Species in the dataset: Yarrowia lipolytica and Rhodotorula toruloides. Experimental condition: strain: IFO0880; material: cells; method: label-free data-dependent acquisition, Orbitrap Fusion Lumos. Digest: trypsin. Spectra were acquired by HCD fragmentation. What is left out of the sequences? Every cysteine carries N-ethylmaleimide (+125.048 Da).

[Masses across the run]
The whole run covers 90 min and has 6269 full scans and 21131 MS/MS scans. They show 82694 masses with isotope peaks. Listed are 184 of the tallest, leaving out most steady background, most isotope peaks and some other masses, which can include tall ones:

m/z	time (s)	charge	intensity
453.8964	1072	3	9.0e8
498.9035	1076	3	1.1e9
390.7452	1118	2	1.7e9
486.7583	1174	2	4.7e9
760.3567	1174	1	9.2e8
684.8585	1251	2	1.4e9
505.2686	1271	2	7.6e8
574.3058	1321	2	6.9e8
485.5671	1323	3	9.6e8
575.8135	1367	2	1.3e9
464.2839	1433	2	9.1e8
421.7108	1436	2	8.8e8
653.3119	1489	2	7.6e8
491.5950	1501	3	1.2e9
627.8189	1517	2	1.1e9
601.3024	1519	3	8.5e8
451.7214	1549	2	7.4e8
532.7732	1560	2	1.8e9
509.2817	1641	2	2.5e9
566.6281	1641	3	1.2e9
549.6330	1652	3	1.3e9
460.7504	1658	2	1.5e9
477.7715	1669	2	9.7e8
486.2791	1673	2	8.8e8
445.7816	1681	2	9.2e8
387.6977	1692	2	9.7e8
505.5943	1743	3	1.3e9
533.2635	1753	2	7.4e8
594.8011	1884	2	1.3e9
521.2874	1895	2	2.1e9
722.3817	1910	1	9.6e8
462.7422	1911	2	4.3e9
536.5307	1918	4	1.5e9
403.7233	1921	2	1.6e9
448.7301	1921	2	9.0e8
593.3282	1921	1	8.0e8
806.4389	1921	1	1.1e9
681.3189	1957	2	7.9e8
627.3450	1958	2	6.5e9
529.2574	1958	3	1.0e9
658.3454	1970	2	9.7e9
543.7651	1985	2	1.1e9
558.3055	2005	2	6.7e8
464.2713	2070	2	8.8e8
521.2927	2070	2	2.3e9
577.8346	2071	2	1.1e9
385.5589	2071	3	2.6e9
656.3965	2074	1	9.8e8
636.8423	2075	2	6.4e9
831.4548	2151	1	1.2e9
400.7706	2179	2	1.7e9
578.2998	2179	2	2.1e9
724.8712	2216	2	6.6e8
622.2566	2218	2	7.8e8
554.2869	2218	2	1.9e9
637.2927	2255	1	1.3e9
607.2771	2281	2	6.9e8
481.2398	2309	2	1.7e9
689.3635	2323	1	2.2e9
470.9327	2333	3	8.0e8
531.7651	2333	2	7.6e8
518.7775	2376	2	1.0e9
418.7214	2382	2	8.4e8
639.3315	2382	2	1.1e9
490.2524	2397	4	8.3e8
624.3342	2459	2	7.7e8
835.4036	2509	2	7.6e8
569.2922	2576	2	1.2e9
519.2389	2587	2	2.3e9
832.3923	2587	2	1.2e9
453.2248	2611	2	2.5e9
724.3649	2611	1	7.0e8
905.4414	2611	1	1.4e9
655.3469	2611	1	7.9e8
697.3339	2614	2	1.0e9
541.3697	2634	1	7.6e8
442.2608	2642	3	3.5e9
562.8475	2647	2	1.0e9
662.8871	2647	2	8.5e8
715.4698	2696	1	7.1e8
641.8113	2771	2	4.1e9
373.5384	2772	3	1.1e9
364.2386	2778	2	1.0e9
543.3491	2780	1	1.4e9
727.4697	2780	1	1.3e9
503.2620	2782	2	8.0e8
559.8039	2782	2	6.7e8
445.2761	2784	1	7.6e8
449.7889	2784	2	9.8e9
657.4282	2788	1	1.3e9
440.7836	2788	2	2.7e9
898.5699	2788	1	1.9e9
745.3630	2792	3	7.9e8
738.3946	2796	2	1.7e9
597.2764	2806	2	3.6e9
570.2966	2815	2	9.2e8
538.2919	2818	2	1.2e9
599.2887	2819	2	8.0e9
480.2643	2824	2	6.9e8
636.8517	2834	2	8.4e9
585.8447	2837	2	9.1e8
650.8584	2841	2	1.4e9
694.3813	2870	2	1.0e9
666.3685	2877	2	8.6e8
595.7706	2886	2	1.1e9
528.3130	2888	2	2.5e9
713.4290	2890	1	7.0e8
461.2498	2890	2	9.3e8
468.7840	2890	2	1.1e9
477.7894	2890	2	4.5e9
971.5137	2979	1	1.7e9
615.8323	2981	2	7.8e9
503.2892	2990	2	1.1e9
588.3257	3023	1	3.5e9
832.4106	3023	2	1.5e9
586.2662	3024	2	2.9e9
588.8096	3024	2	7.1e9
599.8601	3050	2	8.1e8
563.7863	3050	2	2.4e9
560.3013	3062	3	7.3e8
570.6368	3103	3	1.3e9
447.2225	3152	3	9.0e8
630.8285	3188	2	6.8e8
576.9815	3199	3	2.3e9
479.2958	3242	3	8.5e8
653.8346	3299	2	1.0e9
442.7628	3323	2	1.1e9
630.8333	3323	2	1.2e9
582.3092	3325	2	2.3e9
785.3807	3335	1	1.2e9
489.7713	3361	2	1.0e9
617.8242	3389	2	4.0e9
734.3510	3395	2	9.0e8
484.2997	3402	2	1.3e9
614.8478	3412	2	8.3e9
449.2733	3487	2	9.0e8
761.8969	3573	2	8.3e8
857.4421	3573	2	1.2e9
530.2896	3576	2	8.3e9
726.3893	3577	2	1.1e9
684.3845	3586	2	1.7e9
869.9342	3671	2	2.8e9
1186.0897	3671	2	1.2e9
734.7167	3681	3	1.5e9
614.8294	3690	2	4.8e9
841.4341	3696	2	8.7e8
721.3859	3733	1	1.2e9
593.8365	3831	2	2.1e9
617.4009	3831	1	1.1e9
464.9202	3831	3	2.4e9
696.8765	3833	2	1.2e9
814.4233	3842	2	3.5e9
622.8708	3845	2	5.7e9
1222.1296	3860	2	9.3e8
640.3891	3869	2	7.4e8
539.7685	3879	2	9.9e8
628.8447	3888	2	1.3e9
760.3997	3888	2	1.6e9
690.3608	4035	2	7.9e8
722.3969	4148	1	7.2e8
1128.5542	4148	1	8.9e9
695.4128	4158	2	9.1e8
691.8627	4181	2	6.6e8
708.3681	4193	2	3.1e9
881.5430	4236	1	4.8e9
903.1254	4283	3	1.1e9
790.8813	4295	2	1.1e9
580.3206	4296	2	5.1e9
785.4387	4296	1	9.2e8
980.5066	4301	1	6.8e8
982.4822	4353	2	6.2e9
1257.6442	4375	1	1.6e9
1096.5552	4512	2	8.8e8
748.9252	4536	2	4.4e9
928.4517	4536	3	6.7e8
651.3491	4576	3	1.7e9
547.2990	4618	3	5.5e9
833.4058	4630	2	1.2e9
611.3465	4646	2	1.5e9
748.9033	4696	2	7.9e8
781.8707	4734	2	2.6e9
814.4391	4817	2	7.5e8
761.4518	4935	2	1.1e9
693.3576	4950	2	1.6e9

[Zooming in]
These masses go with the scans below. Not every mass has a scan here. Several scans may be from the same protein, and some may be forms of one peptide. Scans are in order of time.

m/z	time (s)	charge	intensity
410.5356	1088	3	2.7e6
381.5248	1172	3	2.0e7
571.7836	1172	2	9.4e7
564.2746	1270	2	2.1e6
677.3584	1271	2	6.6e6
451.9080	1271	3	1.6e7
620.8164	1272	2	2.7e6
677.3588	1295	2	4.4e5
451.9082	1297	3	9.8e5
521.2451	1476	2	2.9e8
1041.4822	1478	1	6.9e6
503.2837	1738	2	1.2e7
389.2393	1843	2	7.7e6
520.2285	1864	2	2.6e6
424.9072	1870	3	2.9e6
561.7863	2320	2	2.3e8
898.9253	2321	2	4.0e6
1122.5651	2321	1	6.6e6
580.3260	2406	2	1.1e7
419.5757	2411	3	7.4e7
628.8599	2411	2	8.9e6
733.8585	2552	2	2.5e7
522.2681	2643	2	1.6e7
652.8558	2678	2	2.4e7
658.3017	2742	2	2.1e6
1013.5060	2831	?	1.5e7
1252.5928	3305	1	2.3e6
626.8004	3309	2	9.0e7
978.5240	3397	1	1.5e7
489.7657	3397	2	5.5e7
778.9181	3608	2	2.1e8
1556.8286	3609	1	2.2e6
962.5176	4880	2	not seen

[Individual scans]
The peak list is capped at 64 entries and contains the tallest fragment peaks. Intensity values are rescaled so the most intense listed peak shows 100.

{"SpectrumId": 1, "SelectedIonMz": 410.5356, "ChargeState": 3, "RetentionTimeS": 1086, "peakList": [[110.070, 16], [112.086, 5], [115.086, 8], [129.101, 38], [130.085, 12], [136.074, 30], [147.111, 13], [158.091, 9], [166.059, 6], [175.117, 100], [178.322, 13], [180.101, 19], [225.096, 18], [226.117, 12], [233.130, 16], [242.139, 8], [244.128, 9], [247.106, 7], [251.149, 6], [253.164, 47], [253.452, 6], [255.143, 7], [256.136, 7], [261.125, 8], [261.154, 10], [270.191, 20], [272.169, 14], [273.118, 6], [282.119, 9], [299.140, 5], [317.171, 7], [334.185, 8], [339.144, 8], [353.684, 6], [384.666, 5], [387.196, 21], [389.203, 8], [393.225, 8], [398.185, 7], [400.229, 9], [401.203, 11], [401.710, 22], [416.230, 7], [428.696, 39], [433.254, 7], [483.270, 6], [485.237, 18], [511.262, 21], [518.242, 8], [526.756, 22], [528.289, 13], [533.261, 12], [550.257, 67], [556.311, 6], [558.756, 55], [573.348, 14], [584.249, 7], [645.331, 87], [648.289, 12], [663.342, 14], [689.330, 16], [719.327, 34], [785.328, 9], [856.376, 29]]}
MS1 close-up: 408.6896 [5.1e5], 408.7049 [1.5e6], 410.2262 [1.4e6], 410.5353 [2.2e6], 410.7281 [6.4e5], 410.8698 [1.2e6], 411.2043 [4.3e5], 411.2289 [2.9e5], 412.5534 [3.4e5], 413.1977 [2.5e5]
Best hit: IM[Oxidation]IHADSNANK (very high)
Source protein: BY PROTMAP: gi|647395945|emb|CDR37871.1| RHTO0S03e00496g1_1 [Rhodosporidium toruloides] (FGENESH: predicted gene_8.51, A0A0K3CIN2)
Fragment annotation: imm. H 110.070, y1-H2O 129.101, y1-NH3 130.085, y1 147.111, a2 233.130, y2-NH3 244.128, b4^2+ 256.136, b2 261.125, y2 261.154, SNA internal 273.118, parent-CH4SO^3+ 389.203, M[Oxidation]IH internal 398.185, y8^2+ 428.696, a4 483.270, y9^2+ 485.237, b4 511.262, y10-CH4SO^2+ 526.756, y5 533.261, y10^2+ 558.756, y6 648.289, y7 719.327, y8 856.376

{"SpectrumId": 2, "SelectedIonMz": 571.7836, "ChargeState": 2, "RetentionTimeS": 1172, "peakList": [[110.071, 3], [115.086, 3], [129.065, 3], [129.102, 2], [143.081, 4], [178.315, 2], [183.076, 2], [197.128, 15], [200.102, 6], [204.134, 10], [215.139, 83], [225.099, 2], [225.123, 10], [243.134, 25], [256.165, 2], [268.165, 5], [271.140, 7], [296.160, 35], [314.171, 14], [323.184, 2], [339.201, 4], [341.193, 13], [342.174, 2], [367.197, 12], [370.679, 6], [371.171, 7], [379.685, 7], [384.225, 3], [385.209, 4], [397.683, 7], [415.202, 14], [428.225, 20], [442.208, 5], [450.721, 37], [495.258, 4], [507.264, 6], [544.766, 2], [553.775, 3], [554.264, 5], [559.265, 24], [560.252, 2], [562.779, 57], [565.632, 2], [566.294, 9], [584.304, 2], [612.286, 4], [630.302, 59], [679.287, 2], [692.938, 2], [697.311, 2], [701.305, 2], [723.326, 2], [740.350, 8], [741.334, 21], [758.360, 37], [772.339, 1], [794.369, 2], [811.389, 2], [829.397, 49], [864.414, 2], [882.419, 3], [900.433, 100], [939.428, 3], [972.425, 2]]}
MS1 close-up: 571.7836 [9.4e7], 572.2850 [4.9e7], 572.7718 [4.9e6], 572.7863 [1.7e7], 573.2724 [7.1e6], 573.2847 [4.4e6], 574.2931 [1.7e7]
Best hit: EIAAQAMSHGK (very high)
Source protein: Uncharacterized protein (Rt10032_c13g5180, A0A511KLB2)
Fragment annotation: imm. H 110.071, AA-CO internal 115.086, y1-H2O 129.102, AA internal 143.081, AQ internal 200.102, y2 204.134, a2 215.139, SH internal 225.099, b2-H2O 225.123, b2 243.134, IAA internal 256.165, AAQ internal 271.140, b3-H2O 296.160, b3 314.171, y3-H2O 323.184, y3 341.193, AAQA internal 342.174, b4-H2O 367.197, y7-H2O^2+ 370.679, y7-NH3^2+ 371.171, y7^2+ 379.685, IAAQ internal 384.225, b4 385.209, y8^2+ 415.202, y4 428.225, y9-NH3^2+ 442.208, y9^2+ 450.721, b5-H2O 495.258, y10^2+ 507.264, y5 559.265, parent-H2O^2+ 562.779, b6-H2O 566.294, b6 584.304, y6-H2O 612.286, y6 630.302, y7-H2O 740.350, y7-NH3 741.334, y7 758.360, y8-H2O 811.389, y8 829.397, y9-H2O 882.419, y9 900.433, b9 939.428

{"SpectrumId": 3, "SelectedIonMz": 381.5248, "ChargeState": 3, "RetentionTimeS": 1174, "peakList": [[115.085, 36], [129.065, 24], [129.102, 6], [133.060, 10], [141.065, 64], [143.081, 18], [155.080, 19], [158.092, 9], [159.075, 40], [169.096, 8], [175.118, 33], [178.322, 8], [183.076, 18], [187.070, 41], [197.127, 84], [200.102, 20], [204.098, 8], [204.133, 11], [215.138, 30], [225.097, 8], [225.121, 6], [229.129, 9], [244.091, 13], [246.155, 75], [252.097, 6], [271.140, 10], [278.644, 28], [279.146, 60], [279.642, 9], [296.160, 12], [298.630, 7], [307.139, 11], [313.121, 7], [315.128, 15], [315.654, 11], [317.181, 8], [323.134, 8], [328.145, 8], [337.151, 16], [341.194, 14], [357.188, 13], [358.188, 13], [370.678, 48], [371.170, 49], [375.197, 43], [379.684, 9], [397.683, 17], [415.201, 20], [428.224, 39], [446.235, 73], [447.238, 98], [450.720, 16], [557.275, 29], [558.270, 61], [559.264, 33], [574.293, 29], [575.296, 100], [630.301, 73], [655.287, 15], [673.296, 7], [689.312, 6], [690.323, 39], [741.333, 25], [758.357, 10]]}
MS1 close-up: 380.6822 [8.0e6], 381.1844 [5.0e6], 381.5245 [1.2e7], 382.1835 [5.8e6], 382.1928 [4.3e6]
The same neutral mass as scan 2, in a different charge state and at about the same time. Recurring here: that scan's y3, y4, y5, y6, y7, y7^2+, y8^2+ and y9^2+.
Best hit: EIAAQAMSHGK (very high)
Source protein: Uncharacterized protein (Rt10032_c13g5180, A0A511KLB2)
Fragment annotation: y1-H2O 129.102, y2 204.133, a2 215.138, b2-H2O 225.121, AAQ internal 271.140, b3-H2O 296.160, y6-NH3^2+ 307.139, y6^2+ 315.654, y3 341.194, y7-H2O^2+ 370.678, y7-NH3^2+ 371.170, y7^2+ 379.684, y8^2+ 415.201, y4 428.224, y9^2+ 450.720, y5 559.264, y6 630.301, y7-NH3 741.333, y7 758.357

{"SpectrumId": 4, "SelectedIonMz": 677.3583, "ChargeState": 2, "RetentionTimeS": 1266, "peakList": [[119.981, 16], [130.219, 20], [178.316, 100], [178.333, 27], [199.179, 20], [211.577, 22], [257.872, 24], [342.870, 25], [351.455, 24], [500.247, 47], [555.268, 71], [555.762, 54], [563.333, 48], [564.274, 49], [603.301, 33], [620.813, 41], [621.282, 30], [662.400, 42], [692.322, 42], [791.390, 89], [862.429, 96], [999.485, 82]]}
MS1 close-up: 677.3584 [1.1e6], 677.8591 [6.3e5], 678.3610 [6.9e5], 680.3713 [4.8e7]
Best hit: LLQHAVASANSDK (very high)
Source protein: RHTO0S08e06458g1_1 (RHTO0S_08e06458g, A0A061B1X1)
Fragment annotation: a2 199.179, y10^2+ 500.247, y11-H2O^2+ 555.268, y11-NH3^2+ 555.762, b5 563.333, y11^2+ 564.274, y12^2+ 620.813, y6 621.282, b6 662.400, y7 692.322, y8 791.390, y9 862.429, y10 999.485

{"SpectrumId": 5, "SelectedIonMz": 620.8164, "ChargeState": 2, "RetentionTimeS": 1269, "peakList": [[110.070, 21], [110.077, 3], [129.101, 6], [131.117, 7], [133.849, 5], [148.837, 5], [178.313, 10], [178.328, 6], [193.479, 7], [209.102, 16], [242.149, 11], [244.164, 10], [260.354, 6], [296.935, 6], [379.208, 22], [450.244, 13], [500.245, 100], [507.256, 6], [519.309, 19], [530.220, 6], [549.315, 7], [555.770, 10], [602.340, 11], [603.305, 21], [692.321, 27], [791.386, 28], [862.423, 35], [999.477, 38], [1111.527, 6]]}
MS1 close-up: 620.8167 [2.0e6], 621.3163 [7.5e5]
Relative to scan 4, this peptide measures about 113.08 Da lighter. The two peak together, so the shorter may have broken off the longer in the ion source. Recurring here: scan 4's y7, y8, y9, y10 and y10^2+. Shifted by that mass: that scan's b5 to 450.244 (b4 here), b6 to 549.315 (b5 here).
Best hit: LQHAVASANSDK (high)
Source protein: RHTO0S08e06458g1_1 (RHTO0S_08e06458g, A0A061B1X1)
Fragment annotation: imm. H 110.070, y1-H2O 129.101, HA internal 209.102, b2 242.149, b3 379.208, b4 450.244, y10^2+ 500.245, b5 549.315, b6-H2O 602.340, y7 692.321, y8 791.386, y9 862.423, y10 999.477

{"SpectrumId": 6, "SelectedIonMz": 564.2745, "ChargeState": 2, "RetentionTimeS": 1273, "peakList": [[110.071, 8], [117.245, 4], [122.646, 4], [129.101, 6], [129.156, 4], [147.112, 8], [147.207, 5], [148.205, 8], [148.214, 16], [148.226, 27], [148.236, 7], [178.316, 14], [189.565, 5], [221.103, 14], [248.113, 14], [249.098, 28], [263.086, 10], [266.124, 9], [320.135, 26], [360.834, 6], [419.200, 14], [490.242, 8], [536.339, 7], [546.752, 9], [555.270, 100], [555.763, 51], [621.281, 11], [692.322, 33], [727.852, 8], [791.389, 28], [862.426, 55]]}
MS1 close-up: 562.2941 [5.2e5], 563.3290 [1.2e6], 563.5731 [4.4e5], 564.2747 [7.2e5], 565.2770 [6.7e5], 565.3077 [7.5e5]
Against scan 5, this peptide measures about 113.08 Da lighter. Recurring here: scan 5's y7, y8 and y9. Moved by the same mass: that scan's b3 to 266.124 (b2 here).
Best hit: QHAVASANSDK (very high)
Source protein: RHTO0S08e06458g1_1 (RHTO0S_08e06458g, A0A061B1X1)
Fragment annotation: imm. H 110.071, y1-H2O 129.101, y1 147.112, b2-H2O 248.113, b2-NH3 249.098, b2 266.124, b3-NH3 320.135, b4-NH3 419.200, b5-NH3 490.242, parent-H2O^2+ 555.270, parent-NH3^2+ 555.763, y6 621.281, y7 692.322, y8 791.389, y9 862.426

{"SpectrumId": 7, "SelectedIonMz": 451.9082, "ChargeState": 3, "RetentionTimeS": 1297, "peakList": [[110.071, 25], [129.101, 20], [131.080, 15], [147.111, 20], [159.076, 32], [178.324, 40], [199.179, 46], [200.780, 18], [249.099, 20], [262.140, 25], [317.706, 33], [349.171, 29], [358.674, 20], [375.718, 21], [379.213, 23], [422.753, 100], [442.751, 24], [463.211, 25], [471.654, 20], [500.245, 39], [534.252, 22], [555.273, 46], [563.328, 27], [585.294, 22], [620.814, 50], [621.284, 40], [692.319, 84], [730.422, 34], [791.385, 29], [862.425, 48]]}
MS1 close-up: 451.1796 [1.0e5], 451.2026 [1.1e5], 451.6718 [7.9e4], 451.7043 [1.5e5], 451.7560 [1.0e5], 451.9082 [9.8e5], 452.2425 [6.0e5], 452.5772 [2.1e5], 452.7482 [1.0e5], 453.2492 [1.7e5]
The same neutral mass as scan 4, in a different charge state. The peaks in common include that scan's b5, y6, y7, y8, y9, y10^2+ and y12^2+.
Best hit: LLQHAVASANSDK (very high)
Source protein: RHTO0S08e06458g1_1 (RHTO0S_08e06458g, A0A061B1X1)
Fragment annotation: imm. H 110.071, y1-H2O 129.101, AS-CO internal 131.080, y1 147.111, AS internal 159.076, a2 199.179, y2 262.140, y3 349.171, y4 463.211, y10^2+ 500.245, y5 534.252, y11-H2O^2+ 555.273, b5 563.328, y12^2+ 620.814, y6 621.284, y7 692.319, y8 791.385, y9 862.425

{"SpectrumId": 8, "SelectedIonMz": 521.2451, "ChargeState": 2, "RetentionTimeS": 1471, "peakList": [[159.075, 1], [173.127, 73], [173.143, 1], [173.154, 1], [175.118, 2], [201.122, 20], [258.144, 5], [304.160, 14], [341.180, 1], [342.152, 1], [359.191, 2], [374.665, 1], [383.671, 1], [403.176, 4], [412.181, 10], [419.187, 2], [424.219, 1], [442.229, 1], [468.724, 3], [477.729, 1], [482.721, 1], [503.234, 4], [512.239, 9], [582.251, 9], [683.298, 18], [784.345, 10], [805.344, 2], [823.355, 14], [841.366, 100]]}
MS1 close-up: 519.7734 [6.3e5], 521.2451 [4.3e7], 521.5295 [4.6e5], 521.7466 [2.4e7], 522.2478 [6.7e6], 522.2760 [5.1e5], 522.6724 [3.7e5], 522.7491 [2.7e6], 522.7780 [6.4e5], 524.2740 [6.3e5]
Best hit: SLGTTYDER (very high)
Source protein: Prohibitin (Rt10032_c11g4493, A0A511KKS8)
Fragment annotation: GT internal 159.075, a2 173.127, y1 175.118, b2 201.122, b3 258.144, y2 304.160, b4-H2O 341.180, y5^2+ 342.152, b4 359.191, y6-H2O^2+ 383.671, y7-H2O^2+ 412.181, y3 419.187, b5-H2O 442.229, y8-H2O^2+ 468.724, y8^2+ 477.729, parent-H2O^2+ 512.239, y4 582.251, y5 683.298, y6 784.345, y7-H2O 823.355, y7 841.366

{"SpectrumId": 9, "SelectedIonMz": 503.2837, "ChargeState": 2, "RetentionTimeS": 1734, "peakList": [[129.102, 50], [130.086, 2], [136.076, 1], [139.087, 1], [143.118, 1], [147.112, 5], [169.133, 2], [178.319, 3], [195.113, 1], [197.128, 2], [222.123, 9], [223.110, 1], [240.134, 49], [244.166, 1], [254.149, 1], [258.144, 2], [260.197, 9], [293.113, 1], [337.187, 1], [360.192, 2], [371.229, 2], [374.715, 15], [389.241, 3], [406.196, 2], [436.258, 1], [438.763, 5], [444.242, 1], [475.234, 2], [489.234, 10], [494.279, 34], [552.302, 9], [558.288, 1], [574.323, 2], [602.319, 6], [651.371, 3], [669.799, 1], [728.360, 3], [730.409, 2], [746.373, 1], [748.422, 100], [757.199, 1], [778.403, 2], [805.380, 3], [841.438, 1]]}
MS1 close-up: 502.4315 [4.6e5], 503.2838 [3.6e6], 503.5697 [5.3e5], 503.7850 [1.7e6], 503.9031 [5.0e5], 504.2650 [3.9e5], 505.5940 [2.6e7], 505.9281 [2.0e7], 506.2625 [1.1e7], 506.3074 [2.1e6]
Best hit: EKPVYELK (very high)
Source protein: BY PROTMAP: gi|472586964|gb|EMS24463.1| SWI/SNF family DNA-dependent ATPase Ris1 [Rhodosporidium toruloides NP11] gi|647394852|emb|CDR36086.1| RHTO0S01e13960g1_1 [Rhodosporidium toruloides] (FGENESH: predicted gene_2.294, A0A0K3C6G7)
Fragment annotation: y1-H2O 129.102, y1-NH3 130.086, imm. Y 136.076, y1 147.112, PV-CO internal 169.133, PV internal 197.128, b2-H2O 240.134, b2 258.144, y2 260.197, YE internal 293.113, b3-H2O 337.187, PVY internal 360.192, y3-H2O 371.229, y6^2+ 374.715, y3 389.241, YEL internal 406.196, b4-H2O 436.258, y7^2+ 438.763, PVYE internal 489.234, parent-H2O^2+ 494.279, y4 552.302, PVYEL internal 602.319, y5 651.371, b6-H2O 728.360, y6-H2O 730.409, b6 746.373, y6 748.422, b7-H2O 841.438

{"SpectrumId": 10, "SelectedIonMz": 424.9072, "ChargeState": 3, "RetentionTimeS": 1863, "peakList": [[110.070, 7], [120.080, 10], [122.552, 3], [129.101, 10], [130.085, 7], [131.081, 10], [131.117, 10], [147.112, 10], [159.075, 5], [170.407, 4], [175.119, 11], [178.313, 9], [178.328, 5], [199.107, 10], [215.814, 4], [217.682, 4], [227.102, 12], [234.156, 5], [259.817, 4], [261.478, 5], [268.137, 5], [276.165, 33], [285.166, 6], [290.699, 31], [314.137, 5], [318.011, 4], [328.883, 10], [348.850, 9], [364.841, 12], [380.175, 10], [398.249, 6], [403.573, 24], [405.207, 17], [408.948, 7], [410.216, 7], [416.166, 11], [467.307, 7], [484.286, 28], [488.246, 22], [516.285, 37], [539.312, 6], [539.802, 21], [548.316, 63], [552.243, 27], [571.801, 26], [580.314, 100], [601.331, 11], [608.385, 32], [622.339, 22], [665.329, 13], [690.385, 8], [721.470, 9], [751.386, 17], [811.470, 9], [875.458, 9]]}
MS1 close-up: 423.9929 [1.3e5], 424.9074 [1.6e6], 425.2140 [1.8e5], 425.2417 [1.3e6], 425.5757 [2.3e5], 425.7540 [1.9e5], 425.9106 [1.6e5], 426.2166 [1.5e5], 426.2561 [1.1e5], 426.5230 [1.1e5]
Best hit: LQRPILM[Oxidation]ETR (very high)
Source protein: Prohibitin (Rt10032_c11g4493, A0A511KKS8)
Fragment annotation: y1 175.119, y2 276.165, b3 398.249, parent-CH4SO^3+ 403.573, y3 405.207, y8-CH4SO^2+ 484.286, y4-CH4SO 488.246, y8^2+ 516.285, y9-CH4SO^2+ 548.316, y4 552.243, y9-NH3^2+ 571.801, y9^2+ 580.314, y5-CH4SO 601.331, b5 608.385, y5 665.329, b6 721.470, y7 875.458

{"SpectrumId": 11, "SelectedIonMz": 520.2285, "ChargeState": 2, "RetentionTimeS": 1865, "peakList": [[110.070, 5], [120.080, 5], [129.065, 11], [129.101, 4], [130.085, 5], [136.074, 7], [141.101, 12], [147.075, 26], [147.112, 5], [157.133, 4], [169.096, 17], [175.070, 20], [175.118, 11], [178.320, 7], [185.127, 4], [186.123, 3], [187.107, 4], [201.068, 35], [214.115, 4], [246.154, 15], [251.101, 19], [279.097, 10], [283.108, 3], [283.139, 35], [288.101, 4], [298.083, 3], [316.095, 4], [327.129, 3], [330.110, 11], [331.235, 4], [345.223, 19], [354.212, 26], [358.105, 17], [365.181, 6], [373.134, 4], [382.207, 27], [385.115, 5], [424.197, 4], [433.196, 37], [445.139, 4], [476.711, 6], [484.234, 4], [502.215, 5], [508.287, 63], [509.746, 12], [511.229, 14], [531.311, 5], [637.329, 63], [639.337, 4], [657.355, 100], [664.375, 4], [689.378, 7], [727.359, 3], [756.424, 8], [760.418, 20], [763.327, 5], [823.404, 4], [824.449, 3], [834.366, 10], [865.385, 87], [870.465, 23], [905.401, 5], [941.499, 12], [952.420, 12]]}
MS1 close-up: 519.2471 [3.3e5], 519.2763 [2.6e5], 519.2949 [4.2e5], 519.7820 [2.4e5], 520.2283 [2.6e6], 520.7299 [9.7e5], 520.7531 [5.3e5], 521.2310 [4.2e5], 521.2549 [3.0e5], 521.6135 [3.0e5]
Best hit: SSCEYVAR (very high)
Source protein: BY PROTMAP: gi|647395945|emb|CDR37871.1| RHTO0S03e00496g1_1 [Rhodosporidium toruloides] (FGENESH: predicted gene_8.51, A0A0K3CIN2)
Fragment annotation: imm. Y 136.074, a2 147.075, b2 175.070, y1 175.118, y2 246.154, SC-CO internal 288.101, SC-H2O internal 298.083, SC internal 316.095, CE-CO internal 330.110, y3 345.223, CE internal 358.105, b3-H2O 385.115, y6^2+ 433.196, SCE internal 445.139, y7^2+ 476.711, y4 508.287, y5 637.329, y6 865.385, y7 952.420

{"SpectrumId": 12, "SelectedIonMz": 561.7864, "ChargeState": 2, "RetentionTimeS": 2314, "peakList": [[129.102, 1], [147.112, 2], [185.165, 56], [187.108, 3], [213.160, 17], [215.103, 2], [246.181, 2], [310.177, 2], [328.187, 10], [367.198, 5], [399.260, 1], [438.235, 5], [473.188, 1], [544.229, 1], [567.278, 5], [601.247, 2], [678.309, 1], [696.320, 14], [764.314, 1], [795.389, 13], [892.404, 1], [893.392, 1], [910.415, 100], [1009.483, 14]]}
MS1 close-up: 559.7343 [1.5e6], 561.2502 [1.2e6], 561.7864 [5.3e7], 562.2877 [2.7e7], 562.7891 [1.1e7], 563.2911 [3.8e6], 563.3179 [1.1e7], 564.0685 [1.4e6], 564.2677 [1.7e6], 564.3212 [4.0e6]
Best hit: LVDVEEAGYK (very high)
Source protein: BY PROTMAP: gi|647395945|emb|CDR37871.1| RHTO0S03e00496g1_1 [Rhodosporidium toruloides] (FGENESH: predicted gene_8.51, A0A0K3CIN2)
Fragment annotation: y1-H2O 129.102, y1 147.112, a2 185.165, VD-CO internal 187.108, b2 213.160, VD internal 215.103, y2 310.177, b3 328.187, y3 367.198, y4 438.235, DVEE internal 473.188, y5 567.278, y6-H2O 678.309, y6 696.320, y7 795.389, y8-H2O 892.404, y8-NH3 893.392, y8 910.415, y9 1009.483

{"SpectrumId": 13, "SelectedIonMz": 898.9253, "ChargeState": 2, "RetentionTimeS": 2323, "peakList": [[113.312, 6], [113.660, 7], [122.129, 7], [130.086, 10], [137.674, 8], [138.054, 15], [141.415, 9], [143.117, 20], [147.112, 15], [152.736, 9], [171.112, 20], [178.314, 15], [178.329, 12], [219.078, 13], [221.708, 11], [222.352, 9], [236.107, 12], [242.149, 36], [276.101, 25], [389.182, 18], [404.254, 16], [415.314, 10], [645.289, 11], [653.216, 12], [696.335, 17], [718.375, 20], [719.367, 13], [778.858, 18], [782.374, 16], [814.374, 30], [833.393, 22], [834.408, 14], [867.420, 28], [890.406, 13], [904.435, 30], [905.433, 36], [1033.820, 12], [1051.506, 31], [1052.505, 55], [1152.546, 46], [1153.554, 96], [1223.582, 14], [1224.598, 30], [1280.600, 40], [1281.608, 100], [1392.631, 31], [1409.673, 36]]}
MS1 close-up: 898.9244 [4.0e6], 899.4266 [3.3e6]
Best hit: AVAM[Oxidation]QGATFADAQDSAVK (very high)
Source protein: 5-aminolevulinate synthase (FGENESH: predicted gene_1.272, A0A0K3CB84)
Fragment annotation: y1-NH3 130.086, a2 143.117, y1 147.112, b2 171.112, b3 242.149, b4 389.182, y4 404.254, y14-NH3^2+ 696.335, y7 718.375, y8 833.393, parent-NH3^2+ 890.406, y9 904.435, y10 1051.506, y11 1152.546, y12 1223.582, y13 1280.600

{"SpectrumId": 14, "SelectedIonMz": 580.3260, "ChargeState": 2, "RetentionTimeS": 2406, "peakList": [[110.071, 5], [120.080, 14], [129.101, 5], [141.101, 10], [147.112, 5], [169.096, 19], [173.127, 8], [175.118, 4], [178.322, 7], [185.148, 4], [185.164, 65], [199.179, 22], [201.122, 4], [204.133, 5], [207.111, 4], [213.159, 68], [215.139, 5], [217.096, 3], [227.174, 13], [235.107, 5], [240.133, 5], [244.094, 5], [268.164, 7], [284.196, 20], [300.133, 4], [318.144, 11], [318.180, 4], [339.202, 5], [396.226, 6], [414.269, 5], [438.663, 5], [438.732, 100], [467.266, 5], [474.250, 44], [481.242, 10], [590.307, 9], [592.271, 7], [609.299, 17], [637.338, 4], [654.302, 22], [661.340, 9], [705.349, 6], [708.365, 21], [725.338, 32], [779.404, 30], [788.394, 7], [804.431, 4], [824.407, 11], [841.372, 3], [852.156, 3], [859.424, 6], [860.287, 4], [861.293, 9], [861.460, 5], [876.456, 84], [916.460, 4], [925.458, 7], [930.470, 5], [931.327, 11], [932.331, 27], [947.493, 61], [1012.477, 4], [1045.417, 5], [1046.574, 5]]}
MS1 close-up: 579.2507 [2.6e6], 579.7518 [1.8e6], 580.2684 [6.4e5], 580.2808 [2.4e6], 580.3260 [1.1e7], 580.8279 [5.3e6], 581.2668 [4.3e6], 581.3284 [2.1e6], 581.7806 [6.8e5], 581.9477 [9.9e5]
Best hit: LVAPAVQYNGK (very high)
Source protein: CAIB/BAIF family enzyme (AAT19DRAFT_9923, A0A2T0A1B5)
Fragment annotation: y1-H2O 129.101, AP-CO internal 141.101, y1 147.112, AP internal 169.096, a2 185.164, y2 204.133, b2 213.159, APA internal 240.133, VAP internal 268.164, b3 284.196, y3 318.180, VAPA internal 339.202, PAVQ internal 396.226, y8^2+ 438.732, y9^2+ 474.250, y4 481.242, y5-NH3 592.271, y5 609.299, y6 708.365, y7 779.404, y8-NH3 859.424, y8 876.456, y9-NH3 930.470, y9 947.493, y10 1046.574

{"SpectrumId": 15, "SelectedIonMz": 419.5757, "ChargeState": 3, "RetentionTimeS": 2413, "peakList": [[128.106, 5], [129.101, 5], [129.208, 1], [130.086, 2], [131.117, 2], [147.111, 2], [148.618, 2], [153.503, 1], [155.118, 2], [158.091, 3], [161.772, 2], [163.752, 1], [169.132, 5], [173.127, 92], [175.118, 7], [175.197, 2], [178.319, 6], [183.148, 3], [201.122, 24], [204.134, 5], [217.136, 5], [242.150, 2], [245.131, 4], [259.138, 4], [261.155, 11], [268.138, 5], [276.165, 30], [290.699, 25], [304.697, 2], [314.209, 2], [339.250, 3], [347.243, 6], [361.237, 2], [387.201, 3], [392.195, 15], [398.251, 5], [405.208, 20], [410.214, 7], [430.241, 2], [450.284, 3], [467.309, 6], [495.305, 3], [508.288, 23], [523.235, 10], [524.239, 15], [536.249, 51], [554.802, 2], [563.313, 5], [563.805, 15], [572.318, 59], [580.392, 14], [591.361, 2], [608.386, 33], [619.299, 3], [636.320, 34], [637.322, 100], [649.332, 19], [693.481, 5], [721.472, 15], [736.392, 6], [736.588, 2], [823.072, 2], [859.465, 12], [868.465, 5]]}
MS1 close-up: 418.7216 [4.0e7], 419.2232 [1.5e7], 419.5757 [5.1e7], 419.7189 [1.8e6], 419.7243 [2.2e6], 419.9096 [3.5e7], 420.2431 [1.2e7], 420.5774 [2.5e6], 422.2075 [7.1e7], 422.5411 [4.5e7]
Against scan 10, this peptide measures about 15.99 Da lighter. The peaks in common include that scan's b3, b5, b6, y1, y2 and y3. Shifted by that mass, divided by the ion's charge: that scan's y4 to 536.249, y5 to 649.332, y7 to 859.465, y8^2+ to 508.288, y9^2+ to 572.318.
Best hit: LQRPILMETR (very high)
Source protein: Prohibitin (Rt10032_c11g4493, A0A511KKS8)
Fragment annotation: y1-NH3 158.091, y1 175.118, LM-CO internal 217.136, b2 242.150, LM internal 245.131, y2-NH3 259.138, y2 276.165, b5^2+ 304.697, b6^2+ 361.237, y3-H2O 387.201, b3 398.251, y3 405.208, y7^2+ 430.241, a4 467.309, b4 495.305, y8^2+ 508.288, y4 536.249, y9-H2O^2+ 563.313, y9-NH3^2+ 563.805, y9^2+ 572.318, a5 580.392, b5-NH3 591.361, b5 608.386, y5 649.332, b6 721.472, y7 859.465

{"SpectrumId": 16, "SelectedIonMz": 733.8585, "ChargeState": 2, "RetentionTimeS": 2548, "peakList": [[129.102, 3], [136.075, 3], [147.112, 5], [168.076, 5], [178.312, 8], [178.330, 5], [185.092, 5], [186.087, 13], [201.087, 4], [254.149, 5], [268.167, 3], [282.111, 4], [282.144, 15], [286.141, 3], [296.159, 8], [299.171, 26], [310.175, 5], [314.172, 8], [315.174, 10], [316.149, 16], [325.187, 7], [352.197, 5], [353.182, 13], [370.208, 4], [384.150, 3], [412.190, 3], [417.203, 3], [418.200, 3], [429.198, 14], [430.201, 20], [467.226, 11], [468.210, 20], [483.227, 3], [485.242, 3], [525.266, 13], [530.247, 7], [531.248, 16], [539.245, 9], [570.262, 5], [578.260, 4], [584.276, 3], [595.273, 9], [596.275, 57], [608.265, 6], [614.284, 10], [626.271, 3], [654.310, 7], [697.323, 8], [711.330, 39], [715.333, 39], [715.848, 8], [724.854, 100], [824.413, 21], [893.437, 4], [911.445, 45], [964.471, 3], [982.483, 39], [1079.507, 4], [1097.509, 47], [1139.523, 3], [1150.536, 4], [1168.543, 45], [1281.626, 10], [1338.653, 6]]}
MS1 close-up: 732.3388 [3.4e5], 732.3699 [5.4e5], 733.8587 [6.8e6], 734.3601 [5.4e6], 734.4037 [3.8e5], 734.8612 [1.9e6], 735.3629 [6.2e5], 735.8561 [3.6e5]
Best hit: QGLADASLGEGGTYK (very high)
Source protein: BY PROTMAP: gi|472586964|gb|EMS24463.1| SWI/SNF family DNA-dependent ATPase Ris1 [Rhodosporidium toruloides NP11] gi|647394852|emb|CDR36086.1| RHTO0S01e13960g1_1 [Rhodosporidium toruloides] (FGENESH: predicted gene_2.294, A0A0K3C6G7)
Fragment annotation: y1-H2O 129.102, imm. Y 136.075, y1 147.112, b2-H2O 168.076, b2 186.087, b3-NH3 282.144, b3 299.171, y2 310.175, b4-H2O 352.197, b4-NH3 353.182, b4 370.208, b5-H2O 467.226, b5-NH3 468.210, y10-NH3^2+ 483.227, y5 525.266, b6-NH3 539.245, b7-NH3 626.271, y6 654.310, y7 711.330, parent-H2O^2+ 724.854, y8 824.413, y9-H2O 893.437, y9 911.445, y10-H2O 964.471, y10 982.483, y11-H2O 1079.507, y11 1097.509, b13-H2O 1139.523, y12-H2O 1150.536, y12 1168.543, y13 1281.626, y14 1338.653

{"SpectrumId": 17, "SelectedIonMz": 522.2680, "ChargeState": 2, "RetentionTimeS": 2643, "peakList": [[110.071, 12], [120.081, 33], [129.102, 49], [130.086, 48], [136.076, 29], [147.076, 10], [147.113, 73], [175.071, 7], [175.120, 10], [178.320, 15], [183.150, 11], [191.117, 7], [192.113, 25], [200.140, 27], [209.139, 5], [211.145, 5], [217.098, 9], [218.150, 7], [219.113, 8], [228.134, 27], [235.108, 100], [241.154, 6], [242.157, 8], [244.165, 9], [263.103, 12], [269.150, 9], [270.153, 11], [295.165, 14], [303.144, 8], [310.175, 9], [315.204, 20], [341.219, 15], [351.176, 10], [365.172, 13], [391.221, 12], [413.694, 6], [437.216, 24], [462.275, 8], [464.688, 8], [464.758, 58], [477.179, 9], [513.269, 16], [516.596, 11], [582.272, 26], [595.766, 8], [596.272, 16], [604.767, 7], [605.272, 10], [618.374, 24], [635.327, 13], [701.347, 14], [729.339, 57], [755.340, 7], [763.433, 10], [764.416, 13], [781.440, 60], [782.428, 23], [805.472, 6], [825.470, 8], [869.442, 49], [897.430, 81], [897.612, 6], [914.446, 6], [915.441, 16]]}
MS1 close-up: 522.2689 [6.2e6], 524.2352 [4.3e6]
Best hit: DFYRFPAK (very high)
Source protein: BY PROTMAP: gi|472587012|gb|EMS24511.1| dihydroorotase [Rhodosporidium toruloides NP11] gi|647394803|emb|CDR36037.1| RHTO0S01e12794g1_1 [Rhodosporidium toruloides] (FGENESH: predicted gene_2.338, A0A0K3C8W9)
Fragment annotation: imm. F 120.081, y1-H2O 129.102, y1-NH3 130.086, imm. Y 136.076, y1 147.113, y2-H2O 200.140, y2 218.150, a2 235.108, b2 263.103, y3 315.204, b5^2+ 365.172, y6^2+ 391.221, b6^2+ 413.694, y4 462.275, y7^2+ 464.758, parent-H2O^2+ 513.269, b4 582.272, y5 618.374, a5 701.347, b5 729.339, y6-NH3 764.416, y6 781.440, b7 897.430

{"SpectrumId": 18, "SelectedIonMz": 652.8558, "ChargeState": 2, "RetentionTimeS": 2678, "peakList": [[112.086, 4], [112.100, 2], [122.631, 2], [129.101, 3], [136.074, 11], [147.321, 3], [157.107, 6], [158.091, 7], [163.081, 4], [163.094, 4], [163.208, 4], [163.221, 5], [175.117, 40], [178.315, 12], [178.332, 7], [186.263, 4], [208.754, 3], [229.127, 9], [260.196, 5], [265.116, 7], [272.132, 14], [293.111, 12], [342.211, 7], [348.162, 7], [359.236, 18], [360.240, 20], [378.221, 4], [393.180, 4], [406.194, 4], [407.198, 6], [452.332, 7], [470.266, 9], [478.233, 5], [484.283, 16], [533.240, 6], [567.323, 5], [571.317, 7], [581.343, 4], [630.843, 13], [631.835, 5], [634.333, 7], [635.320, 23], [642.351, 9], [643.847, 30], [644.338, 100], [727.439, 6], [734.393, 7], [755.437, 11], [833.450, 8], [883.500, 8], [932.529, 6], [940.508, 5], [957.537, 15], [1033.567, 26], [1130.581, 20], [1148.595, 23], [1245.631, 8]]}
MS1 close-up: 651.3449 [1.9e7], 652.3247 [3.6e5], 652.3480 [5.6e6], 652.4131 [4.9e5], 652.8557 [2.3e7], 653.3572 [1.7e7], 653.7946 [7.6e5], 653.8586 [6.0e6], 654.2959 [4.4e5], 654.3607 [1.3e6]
Best hit: unassigned

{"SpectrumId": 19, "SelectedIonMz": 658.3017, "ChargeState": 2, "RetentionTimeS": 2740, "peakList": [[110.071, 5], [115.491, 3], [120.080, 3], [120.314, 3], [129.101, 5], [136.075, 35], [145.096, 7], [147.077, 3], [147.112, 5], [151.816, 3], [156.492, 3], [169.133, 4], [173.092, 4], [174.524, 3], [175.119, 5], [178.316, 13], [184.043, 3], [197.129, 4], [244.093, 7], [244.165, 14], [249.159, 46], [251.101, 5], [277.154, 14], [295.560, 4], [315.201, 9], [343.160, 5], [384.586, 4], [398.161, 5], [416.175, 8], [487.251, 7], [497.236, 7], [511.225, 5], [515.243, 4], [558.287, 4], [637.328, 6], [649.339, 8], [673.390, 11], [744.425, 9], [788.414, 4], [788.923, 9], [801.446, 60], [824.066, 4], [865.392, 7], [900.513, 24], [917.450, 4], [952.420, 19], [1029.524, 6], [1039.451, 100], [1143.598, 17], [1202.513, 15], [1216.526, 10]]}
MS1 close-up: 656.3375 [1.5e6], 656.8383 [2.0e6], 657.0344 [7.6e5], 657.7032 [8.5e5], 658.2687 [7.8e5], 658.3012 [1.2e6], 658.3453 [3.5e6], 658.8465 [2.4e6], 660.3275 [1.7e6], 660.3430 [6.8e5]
Compared with scan 11, the neutral mass is about 276.15 Da heavier. Recurring here: that scan's y1, y5, y6 and y7.
Best hit: LYSSCEYVAR (very high)
Source protein: BY PROTMAP: gi|647395945|emb|CDR37871.1| RHTO0S03e00496g1_1 [Rhodosporidium toruloides] (FGENESH: predicted gene_8.51, A0A0K3CIN2)
Fragment annotation: imm. Y 136.075, y1 175.119, a2 249.159, YS internal 251.101, b2 277.154, y8-H2O^2+ 511.225, y5 637.328, y6 865.392, y7 952.420, y8 1039.451, y9 1202.513

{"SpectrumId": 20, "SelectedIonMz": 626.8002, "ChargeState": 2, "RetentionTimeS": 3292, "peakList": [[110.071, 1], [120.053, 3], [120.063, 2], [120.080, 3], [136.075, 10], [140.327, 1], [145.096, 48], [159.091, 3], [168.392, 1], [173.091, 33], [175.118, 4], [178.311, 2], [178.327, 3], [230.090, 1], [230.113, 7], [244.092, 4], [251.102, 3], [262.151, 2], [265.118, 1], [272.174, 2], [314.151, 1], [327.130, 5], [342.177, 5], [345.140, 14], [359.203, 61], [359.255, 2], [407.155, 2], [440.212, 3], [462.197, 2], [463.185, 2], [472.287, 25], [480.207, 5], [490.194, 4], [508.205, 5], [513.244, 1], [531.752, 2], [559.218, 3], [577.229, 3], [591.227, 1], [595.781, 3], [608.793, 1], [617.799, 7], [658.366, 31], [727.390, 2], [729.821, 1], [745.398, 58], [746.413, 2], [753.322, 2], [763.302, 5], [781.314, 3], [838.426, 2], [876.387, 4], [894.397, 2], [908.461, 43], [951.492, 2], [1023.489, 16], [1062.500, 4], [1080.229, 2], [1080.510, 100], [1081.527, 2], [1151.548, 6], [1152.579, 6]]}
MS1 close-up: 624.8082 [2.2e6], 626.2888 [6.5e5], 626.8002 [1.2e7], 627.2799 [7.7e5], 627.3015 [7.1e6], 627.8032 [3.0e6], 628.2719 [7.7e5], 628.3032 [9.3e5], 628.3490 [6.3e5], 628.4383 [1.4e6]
Best hit: TAGDYSWLPSR (very high)
Source protein: BY PROTMAP: gi|472586535|gb|EMS24054.1| PWWP domain contaning protein [Rhodosporidium toruloides NP11] gi|647397938|emb|CDR41385.1| RHTO0S06e01376g1_1 [Rhodosporidium toruloides] (FGENESH: predicted gene_2.57, A0A0K3C8S0)
Fragment annotation: imm. Y 136.075, a2 145.096, imm. W 159.091, b2 173.091, y1 175.118, b3 230.113, AGD internal 244.092, YS internal 251.102, y2 262.151, b4-H2O 327.130, y3-NH3 342.177, b4 345.140, y3 359.203, AGDY internal 407.155, y4 472.287, a5 480.207, b5-H2O 490.194, b5 508.205, y9-H2O^2+ 531.752, b6-H2O 577.229, parent-H2O^2+ 617.799, y5 658.366, y6-H2O 727.390, y6 745.398, a7 753.322, b7-H2O 763.302, b7 781.314, b8-H2O 876.387, b8 894.397, y7 908.461, y8 1023.489, y9-H2O 1062.500, y9 1080.510, y10 1151.548

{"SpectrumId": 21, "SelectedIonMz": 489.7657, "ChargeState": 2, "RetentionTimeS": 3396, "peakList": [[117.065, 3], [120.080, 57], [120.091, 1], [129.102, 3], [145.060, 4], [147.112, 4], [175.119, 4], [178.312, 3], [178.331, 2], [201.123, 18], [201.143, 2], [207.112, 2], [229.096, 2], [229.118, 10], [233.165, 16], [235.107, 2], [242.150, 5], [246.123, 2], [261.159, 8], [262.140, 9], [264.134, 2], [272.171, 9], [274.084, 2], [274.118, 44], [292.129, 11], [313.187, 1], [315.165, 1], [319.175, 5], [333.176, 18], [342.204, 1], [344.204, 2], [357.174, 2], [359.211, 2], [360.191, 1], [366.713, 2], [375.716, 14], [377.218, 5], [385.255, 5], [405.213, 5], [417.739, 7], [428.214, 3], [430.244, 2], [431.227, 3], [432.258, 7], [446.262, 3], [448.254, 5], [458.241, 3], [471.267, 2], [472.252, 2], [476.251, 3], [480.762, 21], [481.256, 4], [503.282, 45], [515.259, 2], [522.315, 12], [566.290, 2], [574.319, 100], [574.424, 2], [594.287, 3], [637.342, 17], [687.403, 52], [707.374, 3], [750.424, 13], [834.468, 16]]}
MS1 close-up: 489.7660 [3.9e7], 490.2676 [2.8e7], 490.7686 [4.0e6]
Best hit: GSFLAGIADK (very high)
Source protein: BY PROTMAP: gi|647395945|emb|CDR37871.1| RHTO0S03e00496g1_1 [Rhodosporidium toruloides] (FGENESH: predicted gene_8.51, A0A0K3CIN2)
Fragment annotation: a2 117.065, imm. F 120.080, y1-H2O 129.102, b2 145.060, y1 147.112, SF-CO internal 207.112, FL-CO internal 233.165, SF internal 235.107, LAG internal 242.150, FL internal 261.159, y2 262.140, a3 264.134, b3-H2O 274.118, b3 292.129, AGIA internal 313.187, y3-H2O 315.165, y3 333.176, y7^2+ 344.204, GIAD internal 357.174, a4 377.218, b4 405.213, y8^2+ 417.739, y4 446.262, a5 448.254, b5-H2O 458.241, b5 476.251, parent-H2O^2+ 480.762, parent-NH3^2+ 481.256, y5 503.282, b6-H2O 515.259, y6 574.319, y7 687.403, y8 834.468

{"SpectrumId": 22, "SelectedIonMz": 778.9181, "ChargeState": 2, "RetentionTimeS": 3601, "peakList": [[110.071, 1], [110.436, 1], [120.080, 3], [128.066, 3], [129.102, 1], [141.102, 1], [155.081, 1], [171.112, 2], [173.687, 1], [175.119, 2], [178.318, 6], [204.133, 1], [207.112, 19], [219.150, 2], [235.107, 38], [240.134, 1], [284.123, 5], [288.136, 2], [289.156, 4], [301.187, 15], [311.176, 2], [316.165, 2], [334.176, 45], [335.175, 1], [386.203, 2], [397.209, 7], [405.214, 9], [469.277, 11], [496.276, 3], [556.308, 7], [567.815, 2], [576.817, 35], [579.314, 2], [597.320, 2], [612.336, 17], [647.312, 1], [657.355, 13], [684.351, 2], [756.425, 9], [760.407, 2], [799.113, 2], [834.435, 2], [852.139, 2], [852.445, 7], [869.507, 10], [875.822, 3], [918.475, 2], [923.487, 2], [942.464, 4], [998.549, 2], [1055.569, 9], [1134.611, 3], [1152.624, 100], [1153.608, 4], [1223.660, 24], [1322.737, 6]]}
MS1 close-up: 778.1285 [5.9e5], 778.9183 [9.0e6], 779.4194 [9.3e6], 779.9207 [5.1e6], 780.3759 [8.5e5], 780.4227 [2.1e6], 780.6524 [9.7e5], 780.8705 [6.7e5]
Best hit: SFVAPGELVTSPAPGK (very high)
Source protein: BY PROTMAP: gi|647395945|emb|CDR37871.1| RHTO0S03e00496g1_1 [Rhodosporidium toruloides] (FGENESH: predicted gene_8.51, A0A0K3CIN2)
Fragment annotation: imm. F 120.080, y1-H2O 129.102, PG internal 155.081, VA internal 171.112, y2 204.133, a2 207.112, b2 235.107, PGE internal 284.123, y3 301.187, b3-H2O 316.165, b3 334.176, PGEL internal 397.209, b4 405.214, y5 469.277, PGELV internal 496.276, y6 556.308, y12-H2O^2+ 567.815, y12^2+ 576.817, PGELVT internal 597.320, y13^2+ 612.336, y7 657.355, y8 756.425, y9 869.507, y10 998.549, y11 1055.569, y12-H2O 1134.611, y12 1152.624, y13 1223.660, y14 1322.737

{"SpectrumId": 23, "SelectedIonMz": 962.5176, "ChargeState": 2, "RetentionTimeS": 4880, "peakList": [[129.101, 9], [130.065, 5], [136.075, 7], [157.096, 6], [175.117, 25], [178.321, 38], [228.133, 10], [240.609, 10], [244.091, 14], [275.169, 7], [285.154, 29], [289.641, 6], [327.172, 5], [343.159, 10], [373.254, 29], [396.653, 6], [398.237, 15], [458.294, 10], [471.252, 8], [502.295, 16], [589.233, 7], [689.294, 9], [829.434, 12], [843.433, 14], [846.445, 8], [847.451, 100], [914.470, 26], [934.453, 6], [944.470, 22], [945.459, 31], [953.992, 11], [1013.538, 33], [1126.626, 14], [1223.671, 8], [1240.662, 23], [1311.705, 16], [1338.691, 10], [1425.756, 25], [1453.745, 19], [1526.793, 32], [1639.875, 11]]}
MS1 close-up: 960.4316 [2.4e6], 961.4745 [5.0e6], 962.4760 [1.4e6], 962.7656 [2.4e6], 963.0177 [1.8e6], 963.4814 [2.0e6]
Best hit: GVQITNANIVACIGAVQK (very high)
Source protein: BY PROTMAP: gi|647395945|emb|CDR37871.1| RHTO0S03e00496g1_1 [Rhodosporidium toruloides] (FGENESH: predicted gene_8.51, A0A0K3CIN2)
Fragment annotation: a2 129.101, b2 157.096, VQ internal 228.133, y2 275.169, b3 285.154, b4 398.237, y5 502.295, y7 843.433, y8 914.470, parent-NH3^2+ 953.992, y9 1013.538, y10 1126.626, y11 1240.662, y12 1311.705, y14 1526.793, y15 1639.875

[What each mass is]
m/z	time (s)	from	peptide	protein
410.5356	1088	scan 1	IM[Oxidation]IHADSNANK	BY PROTMAP: gi|647395945|emb|CDR37871.1| RHTO0S03e00496g1_1 [Rhodosporidium toruloides] (A0A0K3CIN2)
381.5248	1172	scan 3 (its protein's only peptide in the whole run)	EIAAQAMSHGK	Uncharacterized protein (A0A511KLB2) (rests on one peptide)
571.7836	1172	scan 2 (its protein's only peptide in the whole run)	EIAAQAMSHGK	Uncharacterized protein (A0A511KLB2) (rests on one peptide)
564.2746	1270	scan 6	QHAVASANSDK	RHTO0S08e06458g1_1 (A0A061B1X1)
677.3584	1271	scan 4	LLQHAVASANSDK	RHTO0S08e06458g1_1 (A0A061B1X1)
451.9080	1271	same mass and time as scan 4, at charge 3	LLQHAVASANSDK	RHTO0S08e06458g1_1 (A0A061B1X1)
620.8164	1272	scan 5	LQHAVASANSDK	RHTO0S08e06458g1_1 (A0A061B1X1)
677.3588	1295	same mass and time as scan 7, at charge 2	LLQHAVASANSDK	RHTO0S08e06458g1_1 (A0A061B1X1)
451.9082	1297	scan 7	LLQHAVASANSDK	RHTO0S08e06458g1_1 (A0A061B1X1)
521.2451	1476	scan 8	SLGTTYDER	Prohibitin (A0A511KKS8)
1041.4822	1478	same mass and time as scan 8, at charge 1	SLGTTYDER	Prohibitin (A0A511KKS8)
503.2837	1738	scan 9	EKPVYELK	BY PROTMAP: gi|472586964|gb|EMS24463.1| SWI/SNF family DNA-dependent ATPase Ris1 [Rhodosporidium toruloides NP11] gi|647394852|emb|CDR36086.1| RHTO0S01e13960g1_1 [Rhodosporidium toruloides] (A0A0K3C6G7)
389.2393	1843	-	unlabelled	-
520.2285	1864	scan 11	SSCEYVAR	BY PROTMAP: gi|647395945|emb|CDR37871.1| RHTO0S03e00496g1_1 [Rhodosporidium toruloides] (A0A0K3CIN2)
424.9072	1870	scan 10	LQRPILM[Oxidation]ETR	Prohibitin (A0A511KKS8)
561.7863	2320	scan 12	LVDVEEAGYK	BY PROTMAP: gi|647395945|emb|CDR37871.1| RHTO0S03e00496g1_1 [Rhodosporidium toruloides] (A0A0K3CIN2)
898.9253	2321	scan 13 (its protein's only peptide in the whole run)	AVAM[Oxidation]QGATFADAQDSAVK	5-aminolevulinate synthase (A0A0K3CB84) (rests on one peptide)
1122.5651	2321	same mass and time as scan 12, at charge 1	LVDVEEAGYK	BY PROTMAP: gi|647395945|emb|CDR37871.1| RHTO0S03e00496g1_1 [Rhodosporidium toruloides] (A0A0K3CIN2)
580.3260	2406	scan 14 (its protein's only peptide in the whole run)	LVAPAVQYNGK	CAIB/BAIF family enzyme (A0A2T0A1B5) (rests on one peptide)
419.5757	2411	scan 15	LQRPILMETR	Prohibitin (A0A511KKS8)
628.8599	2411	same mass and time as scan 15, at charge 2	LQRPILMETR	Prohibitin (A0A511KKS8)
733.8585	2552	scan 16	QGLADASLGEGGTYK	BY PROTMAP: gi|472586964|gb|EMS24463.1| SWI/SNF family DNA-dependent ATPase Ris1 [Rhodosporidium toruloides NP11] gi|647394852|emb|CDR36086.1| RHTO0S01e13960g1_1 [Rhodosporidium toruloides] (A0A0K3C6G7)
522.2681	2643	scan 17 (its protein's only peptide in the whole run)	DFYRFPAK	BY PROTMAP: gi|472587012|gb|EMS24511.1| dihydroorotase [Rhodosporidium toruloides NP11] gi|647394803|emb|CDR36037.1| RHTO0S01e12794g1_1 [Rhodosporidium toruloides] (A0A0K3C8W9) (rests on one peptide)
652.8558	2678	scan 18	unlabelled	-
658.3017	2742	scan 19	LYSSCEYVAR	BY PROTMAP: gi|647395945|emb|CDR37871.1| RHTO0S03e00496g1_1 [Rhodosporidium toruloides] (A0A0K3CIN2)
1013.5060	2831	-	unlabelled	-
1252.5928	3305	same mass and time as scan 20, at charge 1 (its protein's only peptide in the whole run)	TAGDYSWLPSR	BY PROTMAP: gi|472586535|gb|EMS24054.1| PWWP domain contaning protein [Rhodosporidium toruloides NP11] gi|647397938|emb|CDR41385.1| RHTO0S06e01376g1_1 [Rhodosporidium toruloides] (A0A0K3C8S0) (rests on one peptide)
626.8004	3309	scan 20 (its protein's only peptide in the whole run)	TAGDYSWLPSR	BY PROTMAP: gi|472586535|gb|EMS24054.1| PWWP domain contaning protein [Rhodosporidium toruloides NP11] gi|647397938|emb|CDR41385.1| RHTO0S06e01376g1_1 [Rhodosporidium toruloides] (A0A0K3C8S0) (rests on one peptide)
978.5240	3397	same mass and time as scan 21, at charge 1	GSFLAGIADK	BY PROTMAP: gi|647395945|emb|CDR37871.1| RHTO0S03e00496g1_1 [Rhodosporidium toruloides] (A0A0K3CIN2)
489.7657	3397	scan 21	GSFLAGIADK	BY PROTMAP: gi|647395945|emb|CDR37871.1| RHTO0S03e00496g1_1 [Rhodosporidium toruloides] (A0A0K3CIN2)
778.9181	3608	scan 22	SFVAPGELVTSPAPGK	BY PROTMAP: gi|647395945|emb|CDR37871.1| RHTO0S03e00496g1_1 [Rhodosporidium toruloides] (A0A0K3CIN2)
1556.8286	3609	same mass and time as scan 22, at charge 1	SFVAPGELVTSPAPGK	BY PROTMAP: gi|647395945|emb|CDR37871.1| RHTO0S03e00496g1_1 [Rhodosporidium toruloides] (A0A0K3CIN2)
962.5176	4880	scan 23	GVQITNANIVACIGAVQK	BY PROTMAP: gi|647395945|emb|CDR37871.1| RHTO0S03e00496g1_1 [Rhodosporidium toruloides] (A0A0K3CIN2)

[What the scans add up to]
- Scans 1, 11, 12, 19, 21, 22 and 23: 7 peptides of BY PROTMAP: gi|647395945|emb|CDR37871.1| RHTO0S03e00496g1_1 [Rhodosporidium toruloides] (FGENESH: predicted gene_8.51, A0A0K3CIN2). These scans cover residues 25-40, 267-284, 391-400, 476-485 and 563-583 of its 681 residues.
- Scans 4, 5, 6 and 7: 3 peptides of RHTO0S08e06458g1_1 (RHTO0S_08e06458g, A0A061B1X1). These scans cover residues 30-42 of its 103 residues.
- Scans 8, 10 and 15: 2 peptides of Prohibitin (Rt10032_c11g4493, A0A511KKS8). These scans cover residues 59-68 and 107-115 of its 272 residues.
- Scans 9 and 16: 2 peptides of BY PROTMAP: gi|472586964|gb|EMS24463.1| SWI/SNF family DNA-dependent ATPase Ris1 [Rhodosporidium toruloides NP11] gi|647394852|emb|CDR36086.1| RHTO0S01e13960g1_1 [Rhodosporidium toruloides] (FGENESH: predicted gene_2.294, A0A0K3C6G7). These scans cover residues 963-970 and 1122-1136 of its 1158 residues.